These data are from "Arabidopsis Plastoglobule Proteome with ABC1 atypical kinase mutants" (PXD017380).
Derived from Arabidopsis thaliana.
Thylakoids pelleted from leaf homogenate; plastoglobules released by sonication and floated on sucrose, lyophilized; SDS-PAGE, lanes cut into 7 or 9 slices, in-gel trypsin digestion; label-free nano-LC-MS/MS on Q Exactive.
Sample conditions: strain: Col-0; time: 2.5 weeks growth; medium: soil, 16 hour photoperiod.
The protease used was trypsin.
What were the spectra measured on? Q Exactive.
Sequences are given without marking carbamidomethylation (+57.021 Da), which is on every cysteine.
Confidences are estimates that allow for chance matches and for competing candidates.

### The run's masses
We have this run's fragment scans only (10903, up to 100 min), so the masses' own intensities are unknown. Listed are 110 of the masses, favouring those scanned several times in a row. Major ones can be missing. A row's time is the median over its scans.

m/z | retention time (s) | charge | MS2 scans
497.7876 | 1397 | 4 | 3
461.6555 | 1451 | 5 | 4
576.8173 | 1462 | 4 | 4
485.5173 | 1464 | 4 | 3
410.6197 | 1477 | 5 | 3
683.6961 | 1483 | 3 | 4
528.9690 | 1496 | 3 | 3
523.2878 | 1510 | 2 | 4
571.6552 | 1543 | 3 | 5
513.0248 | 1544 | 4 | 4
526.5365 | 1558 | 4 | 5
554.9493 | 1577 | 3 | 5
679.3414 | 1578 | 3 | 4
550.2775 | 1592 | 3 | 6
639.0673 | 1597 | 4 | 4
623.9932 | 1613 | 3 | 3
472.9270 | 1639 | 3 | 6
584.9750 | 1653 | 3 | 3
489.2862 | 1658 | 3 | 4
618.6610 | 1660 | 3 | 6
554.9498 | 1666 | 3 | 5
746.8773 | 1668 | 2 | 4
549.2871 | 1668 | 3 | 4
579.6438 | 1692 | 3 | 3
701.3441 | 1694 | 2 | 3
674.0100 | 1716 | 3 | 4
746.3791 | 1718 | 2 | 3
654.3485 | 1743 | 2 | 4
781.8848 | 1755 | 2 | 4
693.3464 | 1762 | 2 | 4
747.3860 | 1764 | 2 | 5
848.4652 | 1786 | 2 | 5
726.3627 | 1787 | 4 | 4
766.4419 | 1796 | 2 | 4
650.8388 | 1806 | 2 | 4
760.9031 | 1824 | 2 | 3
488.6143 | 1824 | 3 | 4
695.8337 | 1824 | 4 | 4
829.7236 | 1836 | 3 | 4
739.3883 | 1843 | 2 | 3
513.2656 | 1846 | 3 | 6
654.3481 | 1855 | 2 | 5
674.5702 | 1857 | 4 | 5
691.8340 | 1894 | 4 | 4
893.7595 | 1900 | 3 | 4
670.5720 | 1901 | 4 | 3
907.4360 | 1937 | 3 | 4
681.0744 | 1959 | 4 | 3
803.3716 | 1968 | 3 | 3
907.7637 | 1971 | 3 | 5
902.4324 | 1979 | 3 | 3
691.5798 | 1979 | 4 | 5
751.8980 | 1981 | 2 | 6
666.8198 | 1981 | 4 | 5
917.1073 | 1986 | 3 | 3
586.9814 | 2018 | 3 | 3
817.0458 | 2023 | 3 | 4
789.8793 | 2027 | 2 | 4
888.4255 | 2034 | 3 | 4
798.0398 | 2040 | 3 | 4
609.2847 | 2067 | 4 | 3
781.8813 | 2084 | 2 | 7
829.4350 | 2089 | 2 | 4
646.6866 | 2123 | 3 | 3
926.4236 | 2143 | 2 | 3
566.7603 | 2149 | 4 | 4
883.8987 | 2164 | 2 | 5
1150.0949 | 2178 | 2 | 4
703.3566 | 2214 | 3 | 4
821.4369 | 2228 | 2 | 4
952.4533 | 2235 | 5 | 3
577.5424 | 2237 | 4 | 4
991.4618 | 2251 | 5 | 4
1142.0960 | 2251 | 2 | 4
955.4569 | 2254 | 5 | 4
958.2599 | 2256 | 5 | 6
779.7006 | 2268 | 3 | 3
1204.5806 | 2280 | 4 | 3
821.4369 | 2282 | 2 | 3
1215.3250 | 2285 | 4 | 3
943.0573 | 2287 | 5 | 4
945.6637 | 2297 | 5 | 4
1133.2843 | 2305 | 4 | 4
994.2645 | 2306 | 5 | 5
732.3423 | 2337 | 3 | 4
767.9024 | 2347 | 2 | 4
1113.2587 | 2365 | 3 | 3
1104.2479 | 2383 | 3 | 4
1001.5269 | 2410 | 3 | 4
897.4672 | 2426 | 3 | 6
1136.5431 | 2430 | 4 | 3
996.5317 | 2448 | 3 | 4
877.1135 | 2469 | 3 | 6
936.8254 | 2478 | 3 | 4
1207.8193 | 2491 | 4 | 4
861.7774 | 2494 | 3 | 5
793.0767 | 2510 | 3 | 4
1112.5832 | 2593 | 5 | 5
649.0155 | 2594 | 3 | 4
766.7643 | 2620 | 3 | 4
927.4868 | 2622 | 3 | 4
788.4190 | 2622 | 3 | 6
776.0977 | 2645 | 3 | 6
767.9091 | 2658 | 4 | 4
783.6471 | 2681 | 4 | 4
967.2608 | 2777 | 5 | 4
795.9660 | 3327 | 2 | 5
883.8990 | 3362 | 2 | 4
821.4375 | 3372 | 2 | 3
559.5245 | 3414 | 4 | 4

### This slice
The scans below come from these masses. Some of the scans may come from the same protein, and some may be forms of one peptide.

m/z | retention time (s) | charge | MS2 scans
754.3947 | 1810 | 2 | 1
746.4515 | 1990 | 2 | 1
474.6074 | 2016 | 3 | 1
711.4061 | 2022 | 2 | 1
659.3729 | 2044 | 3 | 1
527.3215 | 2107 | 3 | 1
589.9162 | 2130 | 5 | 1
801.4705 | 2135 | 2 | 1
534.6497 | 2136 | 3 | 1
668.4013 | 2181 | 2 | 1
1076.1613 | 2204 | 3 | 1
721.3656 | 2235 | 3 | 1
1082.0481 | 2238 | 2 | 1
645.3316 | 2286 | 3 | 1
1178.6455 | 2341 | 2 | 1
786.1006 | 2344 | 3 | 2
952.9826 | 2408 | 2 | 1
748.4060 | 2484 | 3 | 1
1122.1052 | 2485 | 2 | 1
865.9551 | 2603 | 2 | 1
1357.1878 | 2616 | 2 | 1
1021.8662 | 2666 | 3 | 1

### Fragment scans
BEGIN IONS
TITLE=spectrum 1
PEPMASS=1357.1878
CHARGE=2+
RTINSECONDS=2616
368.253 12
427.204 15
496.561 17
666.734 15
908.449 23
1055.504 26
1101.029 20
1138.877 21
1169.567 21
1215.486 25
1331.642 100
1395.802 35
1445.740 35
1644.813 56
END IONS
Candidate: LVLTSPQNSEAEIYLFGGCITSWK (toss-up, 60%)
Protein: glucose-6-phosphate 1-epimerase (At5g66530, Q9FJY6), if the peptide is right
Labelled peaks:
1055.504,y9
1331.642,y11
1644.813,y14

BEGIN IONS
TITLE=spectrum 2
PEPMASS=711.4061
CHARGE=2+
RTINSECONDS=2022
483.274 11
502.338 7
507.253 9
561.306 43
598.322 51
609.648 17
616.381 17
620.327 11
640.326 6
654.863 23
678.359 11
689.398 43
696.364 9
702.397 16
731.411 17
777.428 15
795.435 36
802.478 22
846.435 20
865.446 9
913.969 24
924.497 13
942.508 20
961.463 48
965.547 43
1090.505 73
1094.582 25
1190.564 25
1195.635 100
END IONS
Candidate: ILTEYLKGIESR (near certain, 99%)
Protein: Uncharacterized protein (At2g21385, A0A654EUS8)
Labelled peaks:
483.274,y8^2+
561.306,y5
598.322,y10^2+
620.327,b5
654.863,y11^2+
689.398,y6
702.397,parent-18^2+
802.478,y7
965.547,y8
1094.582,y9
1195.635,y10

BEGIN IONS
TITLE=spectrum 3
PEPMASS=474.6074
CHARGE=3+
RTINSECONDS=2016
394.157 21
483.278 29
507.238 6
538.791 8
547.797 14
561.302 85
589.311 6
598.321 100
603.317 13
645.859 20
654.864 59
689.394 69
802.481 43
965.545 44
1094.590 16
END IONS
Same neutral mass as scan 2, in a different charge state and at about the same time. Shared peaks include scan 2's y5, y6, y7, y8, y8^2+, y9, y10^2+ and y11^2+.
Candidate: ILTEYLKGIESR (near certain, 99%)
Protein: Uncharacterized protein (At2g21385, A0A654EUS8)
Labelled peaks:
483.278,y8^2+
538.791,y9-18^2+
547.797,y9^2+
561.302,y5
589.311,y10-18^2+
598.321,y10^2+
645.859,y11-18^2+
654.864,y11^2+
689.394,y6
802.481,y7
965.545,y8
1094.590,y9

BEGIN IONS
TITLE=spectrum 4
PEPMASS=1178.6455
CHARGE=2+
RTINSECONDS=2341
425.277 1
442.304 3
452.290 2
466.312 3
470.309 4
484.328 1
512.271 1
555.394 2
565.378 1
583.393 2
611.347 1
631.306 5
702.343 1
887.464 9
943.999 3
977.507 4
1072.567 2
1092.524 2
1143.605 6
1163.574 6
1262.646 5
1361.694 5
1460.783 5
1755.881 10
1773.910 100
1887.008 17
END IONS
Candidate: GVSLLLPTDVVVADKFAPDANSK (very likely, 90%)
Protein: Phosphoglycerate kinase 1, chloroplastic (PGK1, Q9LD57)
Labelled peaks:
425.277,internal LLPT
452.290,b5-18
512.271,internal PTDVV
565.378,b6-18
583.393,b6
611.347,internal PTDVVV
631.306,y6
702.343,y7
887.464,y17^2+
943.999,y18^2+
977.507,y9
1092.524,y10
1163.574,y11
1262.646,y12
1361.694,y13
1460.783,y14
1755.881,y17-18
1773.910,y17
1887.008,y18

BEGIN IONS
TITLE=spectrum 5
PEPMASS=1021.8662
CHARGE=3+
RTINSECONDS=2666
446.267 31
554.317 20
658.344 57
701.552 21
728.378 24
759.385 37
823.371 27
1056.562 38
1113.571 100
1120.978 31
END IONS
Candidate: VLGESLDLIKYIDTNFEGPSLTPDGLEK (toss-up, 60%)
Protein: Glutathione S-transferase L2, chloroplastic (GSTL2, Q9M2W2), if the peptide is right
Labelled peaks:
446.267,y4
658.344,y6
759.385,y7
1056.562,y10
1113.571,y11

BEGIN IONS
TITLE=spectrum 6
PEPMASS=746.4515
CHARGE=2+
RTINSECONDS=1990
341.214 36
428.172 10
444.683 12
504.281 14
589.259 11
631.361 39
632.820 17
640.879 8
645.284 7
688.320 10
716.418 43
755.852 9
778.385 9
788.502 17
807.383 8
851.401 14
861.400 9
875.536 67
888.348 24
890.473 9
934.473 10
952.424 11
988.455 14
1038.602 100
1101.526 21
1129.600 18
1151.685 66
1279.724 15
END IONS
Candidate: VLQLYSATILSKR (very likely, 90%)
Protein: Uncharacterized protein (At2g21385, A0A654EUS8)
Labelled peaks:
341.214,b3
631.361,y11-18^2+
788.502,y7
875.536,y8
1038.602,y9
1151.685,y10
1279.724,y11

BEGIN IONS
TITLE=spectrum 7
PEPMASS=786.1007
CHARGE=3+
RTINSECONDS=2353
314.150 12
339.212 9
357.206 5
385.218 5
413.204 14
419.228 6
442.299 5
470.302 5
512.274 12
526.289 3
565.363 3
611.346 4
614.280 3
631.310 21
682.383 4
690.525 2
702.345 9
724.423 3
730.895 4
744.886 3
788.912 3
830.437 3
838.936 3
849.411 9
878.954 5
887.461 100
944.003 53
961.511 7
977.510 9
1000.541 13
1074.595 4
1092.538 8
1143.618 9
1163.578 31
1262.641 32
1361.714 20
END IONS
Same neutral mass as scan 4, at another charge and at about the same time. Shared peaks include scan 4's y7, y9, y10, y11, y12, y13, y17^2+ and y18^2+.
Candidate: GVSLLLPTDVVVADKFAPDANSK (near certain, 99%)
Protein: Phosphoglycerate kinase 1, chloroplastic (PGK1, Q9LD57)
Labelled peaks:
413.204,internal PTDV
419.228,y4
470.302,b5
512.274,internal PTDVV
611.346,internal PTDVVV
614.280,y6-17
631.310,y6
702.345,y7
730.895,y14^2+
838.936,y16^2+
849.411,y8
878.954,y17-17^2+
887.461,y17^2+
944.003,y18^2+
977.510,y9
1000.541,y19^2+
1092.538,y10
1163.578,y11
1262.641,y12
1361.714,y13

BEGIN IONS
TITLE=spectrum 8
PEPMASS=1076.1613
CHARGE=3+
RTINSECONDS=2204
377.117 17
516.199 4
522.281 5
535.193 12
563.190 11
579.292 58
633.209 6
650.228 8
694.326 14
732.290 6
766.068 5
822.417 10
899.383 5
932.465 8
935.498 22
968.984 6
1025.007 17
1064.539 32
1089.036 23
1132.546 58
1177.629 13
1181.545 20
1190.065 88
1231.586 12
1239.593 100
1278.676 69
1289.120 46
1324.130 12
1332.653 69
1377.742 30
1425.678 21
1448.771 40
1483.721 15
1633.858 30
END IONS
Candidate: NM[Oxidation]DWSVVDSQNADDNAAVTLELKDGPYSR (near certain, 99%)
Protein: glucose-6-phosphate 1-epimerase (At5g66530, Q9FJY6)
Labelled peaks:
377.117,b3
563.190,b4
579.292,y5
633.209,b5-17
650.228,b5
694.326,y6
822.417,y7
932.465,y17^2+
935.498,y8
1025.007,y19^2+
1064.539,y9
1089.036,y20^2+
1132.546,y21^2+
1177.629,y10
1181.545,y22-17^2+
1190.065,y22^2+
1239.593,y23^2+
1278.676,y11
1289.120,y24^2+
1324.130,y25-17^2+
1332.653,y25^2+
1377.742,y12
1425.678,y26^2+
1448.771,y13
1633.858,y15

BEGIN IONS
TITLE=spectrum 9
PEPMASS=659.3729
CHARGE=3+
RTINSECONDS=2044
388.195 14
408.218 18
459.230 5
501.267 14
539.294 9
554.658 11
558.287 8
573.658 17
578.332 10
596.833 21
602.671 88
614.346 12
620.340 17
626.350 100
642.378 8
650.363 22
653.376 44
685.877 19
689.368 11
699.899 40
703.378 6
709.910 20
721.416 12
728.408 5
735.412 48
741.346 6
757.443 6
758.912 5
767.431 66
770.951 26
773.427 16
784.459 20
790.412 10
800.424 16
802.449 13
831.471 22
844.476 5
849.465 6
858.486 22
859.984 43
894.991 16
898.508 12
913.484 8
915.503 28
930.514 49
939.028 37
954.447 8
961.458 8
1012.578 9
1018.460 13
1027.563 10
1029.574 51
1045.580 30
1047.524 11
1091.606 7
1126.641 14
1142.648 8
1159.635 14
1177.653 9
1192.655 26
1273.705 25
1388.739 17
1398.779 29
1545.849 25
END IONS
Candidate: VASGKDLLFVRPDAVFNK (near certain, 99%)
Protein: glucose-6-phosphate 1-epimerase (At5g66530, Q9FJY6)
Labelled peaks:
408.218,y3
558.287,b6
573.658,y15^3+
578.332,y5
596.833,y10^2+
602.671,y16^3+
626.350,y17^3+
642.378,b12^2+
653.376,y11^2+
699.899,b13^2+
709.910,y12^2+
735.412,b14^2+
758.912,y13-17^2+
767.431,y13^2+
784.459,b8
790.412,y7
831.471,y14^2+
849.465,b16-18^2+
858.486,b16^2+
859.984,y15^2+
894.991,y16-17^2+
915.503,b17^2+
930.514,y17-17^2+
939.028,y17^2+
1012.578,b10-18
1027.563,y9-18
1045.580,y9
1192.655,y10
1398.779,b13

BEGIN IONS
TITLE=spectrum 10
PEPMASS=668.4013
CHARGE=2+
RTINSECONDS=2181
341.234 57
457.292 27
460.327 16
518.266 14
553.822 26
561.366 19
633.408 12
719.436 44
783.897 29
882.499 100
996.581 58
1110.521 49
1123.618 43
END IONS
Against scan 6, this peptide measures about 156.10 Da lighter. Shifted by that mass: scan 6's y8 to 719.436 (y7 here), y9 to 882.499 (y8 here), y11 to 1123.618 (y10 here).
Candidate: VLQLYSATILSK (very likely, 90%)
Protein: Uncharacterized protein (At2g21385, A0A654EUS8)
Labelled peaks:
561.366,y5
719.436,y7
882.499,y8
1123.618,y10

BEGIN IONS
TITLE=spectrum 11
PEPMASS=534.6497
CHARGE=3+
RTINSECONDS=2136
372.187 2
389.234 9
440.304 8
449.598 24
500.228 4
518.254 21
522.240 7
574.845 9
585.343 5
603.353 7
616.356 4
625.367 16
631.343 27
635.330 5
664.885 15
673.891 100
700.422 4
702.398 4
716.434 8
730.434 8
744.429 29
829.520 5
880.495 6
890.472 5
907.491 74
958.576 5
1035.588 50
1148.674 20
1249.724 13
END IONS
Candidate: AAIPTIKYLIENGAK (near certain, 99%)
Protein: Phosphoglycerate kinase 1, chloroplastic (PGK1, Q9LD57)
Labelled peaks:
372.187,y4-17
449.598,y12^3+
518.254,y5
574.845,y10^2+
603.353,internal PTIKY
616.356,y11-18^2+
625.367,y11^2+
631.343,y6
664.885,y12-18^2+
673.891,y12^2+
716.434,internal PTIKYL
730.434,y13^2+
744.429,y7
890.472,y8-17
907.491,y8
1035.588,y9
1148.674,y10
1249.724,y11

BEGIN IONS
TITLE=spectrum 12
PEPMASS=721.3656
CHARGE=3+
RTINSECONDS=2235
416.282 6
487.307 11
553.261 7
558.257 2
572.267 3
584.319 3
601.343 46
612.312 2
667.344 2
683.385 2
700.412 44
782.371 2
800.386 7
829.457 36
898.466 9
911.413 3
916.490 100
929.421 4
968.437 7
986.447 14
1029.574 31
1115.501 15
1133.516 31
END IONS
Candidate: EKEGQLDEGFLSEVNAQLR (near certain, 99%)
Protein: Uncharacterized protein (At2g21385, A0A654EUS8)
Labelled peaks:
558.257,b10-18^2+
572.267,b5
584.319,y5-17
601.343,y5
667.344,b6-18
683.385,y6-17
700.412,y6
782.371,b7-18
800.386,b7
829.457,y7
911.413,b8-18
916.490,y8
929.421,b8
968.437,b9-18
986.447,b9
1029.574,y9
1115.501,b10-18
1133.516,b10

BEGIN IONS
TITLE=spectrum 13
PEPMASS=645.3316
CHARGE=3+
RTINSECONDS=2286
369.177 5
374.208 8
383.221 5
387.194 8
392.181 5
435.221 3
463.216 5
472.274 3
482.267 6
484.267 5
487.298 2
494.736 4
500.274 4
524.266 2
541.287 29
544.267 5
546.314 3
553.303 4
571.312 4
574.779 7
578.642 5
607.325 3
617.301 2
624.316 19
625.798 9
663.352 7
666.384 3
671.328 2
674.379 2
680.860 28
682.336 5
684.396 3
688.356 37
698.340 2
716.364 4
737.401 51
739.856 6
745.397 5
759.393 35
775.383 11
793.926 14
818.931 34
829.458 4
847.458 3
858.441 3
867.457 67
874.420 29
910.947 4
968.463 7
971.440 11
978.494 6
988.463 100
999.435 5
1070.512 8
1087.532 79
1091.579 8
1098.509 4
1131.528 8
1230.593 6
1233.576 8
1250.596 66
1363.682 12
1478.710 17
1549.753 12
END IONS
Candidate: LASLADLYVNDAFGTAHR (near certain, 99%)
Protein: Phosphoglycerate kinase 1, chloroplastic (PGK1, Q9LD57) (or a close relative)
Labelled peaks:
383.221,y3
392.181,internal DLY
484.267,y4
494.736,y9^2+
541.287,y5
544.267,y10^2+
553.303,b6-18
571.312,b6
625.798,y11^2+
666.384,b7-18
671.328,y6-17
684.396,b7
688.356,y6
739.856,y13^2+
759.393,y7
775.383,y14^2+
847.458,b8
874.420,y8
910.947,y17^2+
971.440,y9-17
988.463,y9
1070.512,y10-17
1087.532,y10
1233.576,y11-17
1250.596,y11
1363.682,y12
1478.710,y13
1549.753,y14

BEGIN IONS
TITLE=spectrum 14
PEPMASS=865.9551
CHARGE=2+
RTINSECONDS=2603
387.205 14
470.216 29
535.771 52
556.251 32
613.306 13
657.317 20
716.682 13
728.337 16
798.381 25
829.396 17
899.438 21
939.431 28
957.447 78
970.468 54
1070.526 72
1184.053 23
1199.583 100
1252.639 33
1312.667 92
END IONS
Candidate: LEPGQSWTATQLLSIS (very likely, 90%)
Protein: glucose-6-phosphate 1-epimerase (At5g66530, Q9FJY6)
Labelled peaks:
798.381,b7
899.438,b8
970.468,b9
1199.583,b11
1312.667,b12

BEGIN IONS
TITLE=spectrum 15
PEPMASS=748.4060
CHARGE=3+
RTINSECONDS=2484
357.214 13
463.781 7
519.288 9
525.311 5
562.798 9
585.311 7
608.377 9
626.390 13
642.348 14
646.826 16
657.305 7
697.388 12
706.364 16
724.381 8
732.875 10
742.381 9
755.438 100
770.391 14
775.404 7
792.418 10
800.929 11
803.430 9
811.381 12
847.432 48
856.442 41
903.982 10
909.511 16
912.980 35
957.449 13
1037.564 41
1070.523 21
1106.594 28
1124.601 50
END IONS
Candidate: LGDVKLEPGQSWTATQLLSIS (very likely, 90%)
Protein: glucose-6-phosphate 1-epimerase (At5g66530, Q9FJY6)
Labelled peaks:
519.288,b10^2+
562.798,b11^2+
608.377,b6-18
626.390,b6
646.826,b12-18^2+
657.305,internal PGQSWT
706.364,b13^2+
732.875,b14-18^2+
755.438,b7
792.418,b15^2+
847.432,b16-18^2+
856.442,b16^2+
903.982,b17-18^2+
909.511,b9
912.980,b17^2+
1037.564,b10
1106.594,b11-18
1124.601,b11

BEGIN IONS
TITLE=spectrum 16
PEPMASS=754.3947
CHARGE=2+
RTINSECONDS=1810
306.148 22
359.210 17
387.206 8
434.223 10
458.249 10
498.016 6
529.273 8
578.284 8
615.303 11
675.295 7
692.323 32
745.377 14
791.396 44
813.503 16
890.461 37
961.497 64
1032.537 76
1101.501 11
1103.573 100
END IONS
Candidate: FGTVAAAVVNGSEGTK (near certain, 99%)
Protein: Protein MODIFIER OF SNC1 11 (MOS11, Q9LZ08)
Labelled peaks:
306.148,b3
387.206,b4-18
434.223,y4
529.273,b6-18
578.284,y6
675.295,y7-17
692.323,y7
791.396,y8
890.461,y9
961.497,y10
1032.537,y11
1103.573,y12

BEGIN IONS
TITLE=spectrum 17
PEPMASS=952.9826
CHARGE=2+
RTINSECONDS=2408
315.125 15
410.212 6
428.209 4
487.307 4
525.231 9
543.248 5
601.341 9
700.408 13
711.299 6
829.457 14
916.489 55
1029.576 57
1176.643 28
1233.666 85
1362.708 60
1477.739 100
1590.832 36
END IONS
Relative to scan 12, this peptide measures about 257.12 Da lighter. Shared peaks include scan 12's y5, y6, y7, y8 and y9. Shifted by that mass: that scan's b7 to 543.248 (b5 here).
Candidate: EGQLDEGFLSEVNAQLR (very likely, 90%)
Protein: Uncharacterized protein (At2g21385, A0A654EUS8)
Labelled peaks:
315.125,b3
410.212,b4-18
428.209,b4
487.307,y4
525.231,b5-18
543.248,b5
601.341,y5
700.408,y6
711.299,b7-18
829.457,y7
916.489,y8
1029.576,y9
1176.643,y10
1233.666,y11
1362.708,y12
1477.739,y13
1590.832,y14

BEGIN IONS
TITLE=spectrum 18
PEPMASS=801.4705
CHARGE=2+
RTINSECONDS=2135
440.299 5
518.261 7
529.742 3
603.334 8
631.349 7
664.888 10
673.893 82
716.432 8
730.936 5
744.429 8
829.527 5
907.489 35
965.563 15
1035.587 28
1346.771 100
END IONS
Same neutral mass as scan 11, at another charge and at about the same time. Shared peaks include scan 11's y5, y6, y7, y8, y9 and y12^2+.
Candidate: AAIPTIKYLIENGAK (very likely, 90%)
Protein: Phosphoglycerate kinase 1, chloroplastic (PGK1, Q9LD57)
Labelled peaks:
518.261,y5
631.349,y6
664.888,y12-18^2+
673.893,y12^2+
744.429,y7
907.489,y8
1035.587,y9
1346.771,y12

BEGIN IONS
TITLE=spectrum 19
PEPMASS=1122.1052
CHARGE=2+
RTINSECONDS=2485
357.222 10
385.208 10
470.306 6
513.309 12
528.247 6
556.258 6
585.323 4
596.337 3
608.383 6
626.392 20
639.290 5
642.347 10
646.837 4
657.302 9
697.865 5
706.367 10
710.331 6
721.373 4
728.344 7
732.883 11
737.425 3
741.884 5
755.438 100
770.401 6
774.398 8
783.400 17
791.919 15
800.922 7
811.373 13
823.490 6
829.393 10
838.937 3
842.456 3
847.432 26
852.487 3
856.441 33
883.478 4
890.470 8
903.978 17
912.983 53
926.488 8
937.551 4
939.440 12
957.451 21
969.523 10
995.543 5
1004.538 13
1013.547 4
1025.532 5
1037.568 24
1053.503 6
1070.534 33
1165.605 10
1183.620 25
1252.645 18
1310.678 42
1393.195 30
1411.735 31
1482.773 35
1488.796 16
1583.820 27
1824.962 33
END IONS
The same neutral mass as scan 15, at another charge and at about the same time. Recurring here: scan 15's b6, b7, b10, b13^2+, b16^2+ and b17^2+.
Candidate: LGDVKLEPGQSWTATQLLSIS (near certain, 99%)
Protein: glucose-6-phosphate 1-epimerase (At5g66530, Q9FJY6)
Labelled peaks:
385.208,b4
513.309,b5
556.258,internal PGQSW
608.383,b6-18
626.392,b6
646.837,b12-18^2+
657.302,internal PGQSWT
697.865,b13-17^2+
706.367,b13^2+
732.883,b14-18^2+
737.425,b7-18
741.884,b14^2+
755.438,b7
783.400,b15-18^2+
847.432,b16-18^2+
852.487,b8
856.441,b16^2+
903.978,b17-18^2+
912.983,b17^2+
969.523,b18^2+
1004.538,b19-17^2+
1037.568,b10
1310.678,b12
1411.735,b13
1482.773,b14
1488.796,y14
1583.820,b15
1824.962,b17

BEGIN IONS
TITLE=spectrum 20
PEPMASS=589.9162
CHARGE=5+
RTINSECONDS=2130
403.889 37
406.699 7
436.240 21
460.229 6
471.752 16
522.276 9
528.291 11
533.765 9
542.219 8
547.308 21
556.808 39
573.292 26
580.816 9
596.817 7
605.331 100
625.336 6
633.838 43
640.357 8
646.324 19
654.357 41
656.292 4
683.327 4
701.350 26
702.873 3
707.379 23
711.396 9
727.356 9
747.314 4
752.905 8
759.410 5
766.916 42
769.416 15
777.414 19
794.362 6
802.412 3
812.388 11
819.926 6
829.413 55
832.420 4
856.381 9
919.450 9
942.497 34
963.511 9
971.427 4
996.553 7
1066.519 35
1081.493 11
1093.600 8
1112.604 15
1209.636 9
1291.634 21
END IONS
Candidate: IKPISGGIPHCFPQFGPGLIQQHGFGR (near certain, 99%)
Protein: glucose-6-phosphate 1-epimerase (At5g66530, Q9FJY6)
Labelled peaks:
403.889,y11^3+
406.699,y7-17^2+
471.752,y8^2+
528.291,y9^2+
542.219,internal PHCF
556.808,y10^2+
573.292,y5
580.816,b11^2+
596.817,y11-17^2+
605.331,y11^2+
625.336,y12-17^2+
633.838,y12^2+
654.357,b12^2+
701.350,y6
702.873,b13^2+
707.379,y13^2+
727.356,y19^3+
766.916,b14^2+
812.388,y7-17
819.926,y15^2+
829.413,y7
942.497,y8
1112.604,y10
1209.636,y11

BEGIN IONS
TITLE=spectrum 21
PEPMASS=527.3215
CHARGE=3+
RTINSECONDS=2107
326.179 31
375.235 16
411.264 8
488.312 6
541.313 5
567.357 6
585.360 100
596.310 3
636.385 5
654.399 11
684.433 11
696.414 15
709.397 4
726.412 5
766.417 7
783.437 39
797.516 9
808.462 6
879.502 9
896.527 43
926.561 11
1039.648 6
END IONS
Candidate: GLQNKIELVPIDLK (very likely, 90%)
Protein: Glutathione S-transferase L2, chloroplastic (GSTL2, Q9M2W2)
Labelled peaks:
488.312,y4
541.313,b5
567.357,y5-18
585.360,y5
636.385,b6-18
654.399,b6
684.433,y6
696.414,y12-18^2+
766.417,b7-17
783.437,b7
797.516,y7
879.502,b8-17
896.527,b8
926.561,y8
1039.648,y9

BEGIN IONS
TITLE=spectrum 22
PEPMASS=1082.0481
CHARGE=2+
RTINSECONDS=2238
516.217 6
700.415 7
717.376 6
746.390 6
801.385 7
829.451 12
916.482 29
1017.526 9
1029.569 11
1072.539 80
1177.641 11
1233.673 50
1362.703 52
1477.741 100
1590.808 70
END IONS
Candidate: EKEGQLDEGFLSEVNAQLR picked at isotope +1 (very likely, 90%)
Protein: Uncharacterized protein (At2g21385, A0A654EUS8)
Labelled peaks:
700.415,y6
829.451,y7
916.482,y8
1029.569,y9
1072.539,parent-18^2+
1233.673,y11
1362.703,y12
1477.741,y13
1590.808,y14

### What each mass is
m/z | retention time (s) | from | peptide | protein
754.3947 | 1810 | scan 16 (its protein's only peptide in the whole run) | FGTVAAAVVNGSEGTK | MOS11 (rests on one peptide)
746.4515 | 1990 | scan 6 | VLQLYSATILSKR | Uncharacterized protein (A0A654EUS8)
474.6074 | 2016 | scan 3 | ILTEYLKGIESR | Uncharacterized protein (A0A654EUS8)
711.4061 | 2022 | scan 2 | ILTEYLKGIESR | Uncharacterized protein (A0A654EUS8)
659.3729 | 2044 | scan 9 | VASGKDLLFVRPDAVFNK | glucose-6-phosphate 1-epimerase (Q9FJY6)
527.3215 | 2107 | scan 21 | GLQNKIELVPIDLK | GSTL2
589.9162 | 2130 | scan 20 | IKPISGGIPHCFPQFGPGLIQQHGFGR | glucose-6-phosphate 1-epimerase (Q9FJY6)
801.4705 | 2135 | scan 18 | AAIPTIKYLIENGAK | PGK1
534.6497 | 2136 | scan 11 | AAIPTIKYLIENGAK | PGK1
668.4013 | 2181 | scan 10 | VLQLYSATILSK | Uncharacterized protein (A0A654EUS8)
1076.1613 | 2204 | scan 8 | NM[Oxidation]DWSVVDSQNADDNAAVTLELKDGPYSR | glucose-6-phosphate 1-epimerase (Q9FJY6)
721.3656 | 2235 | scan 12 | EKEGQLDEGFLSEVNAQLR | Uncharacterized protein (A0A654EUS8)
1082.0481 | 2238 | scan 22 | EKEGQLDEGFLSEVNAQLR picked at isotope +1 | Uncharacterized protein (A0A654EUS8)
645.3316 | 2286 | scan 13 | LASLADLYVNDAFGTAHR | PGK1 (or a close relative)
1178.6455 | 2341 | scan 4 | GVSLLLPTDVVVADKFAPDANSK | PGK1
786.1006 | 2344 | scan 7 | GVSLLLPTDVVVADKFAPDANSK | PGK1
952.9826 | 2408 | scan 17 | EGQLDEGFLSEVNAQLR | Uncharacterized protein (A0A654EUS8)
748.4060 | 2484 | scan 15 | LGDVKLEPGQSWTATQLLSIS | glucose-6-phosphate 1-epimerase (Q9FJY6)
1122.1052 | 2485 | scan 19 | LGDVKLEPGQSWTATQLLSIS | glucose-6-phosphate 1-epimerase (Q9FJY6)
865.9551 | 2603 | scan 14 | LEPGQSWTATQLLSIS | glucose-6-phosphate 1-epimerase (Q9FJY6)
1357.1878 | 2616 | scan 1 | LVLTSPQNSEAEIYLFGGCITSWK (uncertain) | glucose-6-phosphate 1-epimerase (Q9FJY6), if the peptide is right
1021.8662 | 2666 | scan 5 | VLGESLDLIKYIDTNFEGPSLTPDGLEK (uncertain) | GSTL2, if the peptide is right

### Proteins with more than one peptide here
- Scans 2, 3, 6, 10, 12, 17 and 22: 5 peptides of Uncharacterized protein (At2g21385, A0A654EUS8). These scans cover residues 190-208, 226-238 and 309-320 of its 330 residues.
- Scans 4, 7, 11, 13 and 18: 3 peptides of Phosphoglycerate kinase 1, chloroplastic (PGK1, Q9LD57). These scans cover residues 119-133, 213-230 and 337-359 of its 481 residues. 1 of the peptides could also come from a close relative.
- Scans 8, 9, 14, 15, 19 and 20: 5 peptides of glucose-6-phosphate 1-epimerase (At5g66530, Q9FJY6). These scans cover residues 72-145 and 287-307 of its 307 residues. Scan 1 may belong here too.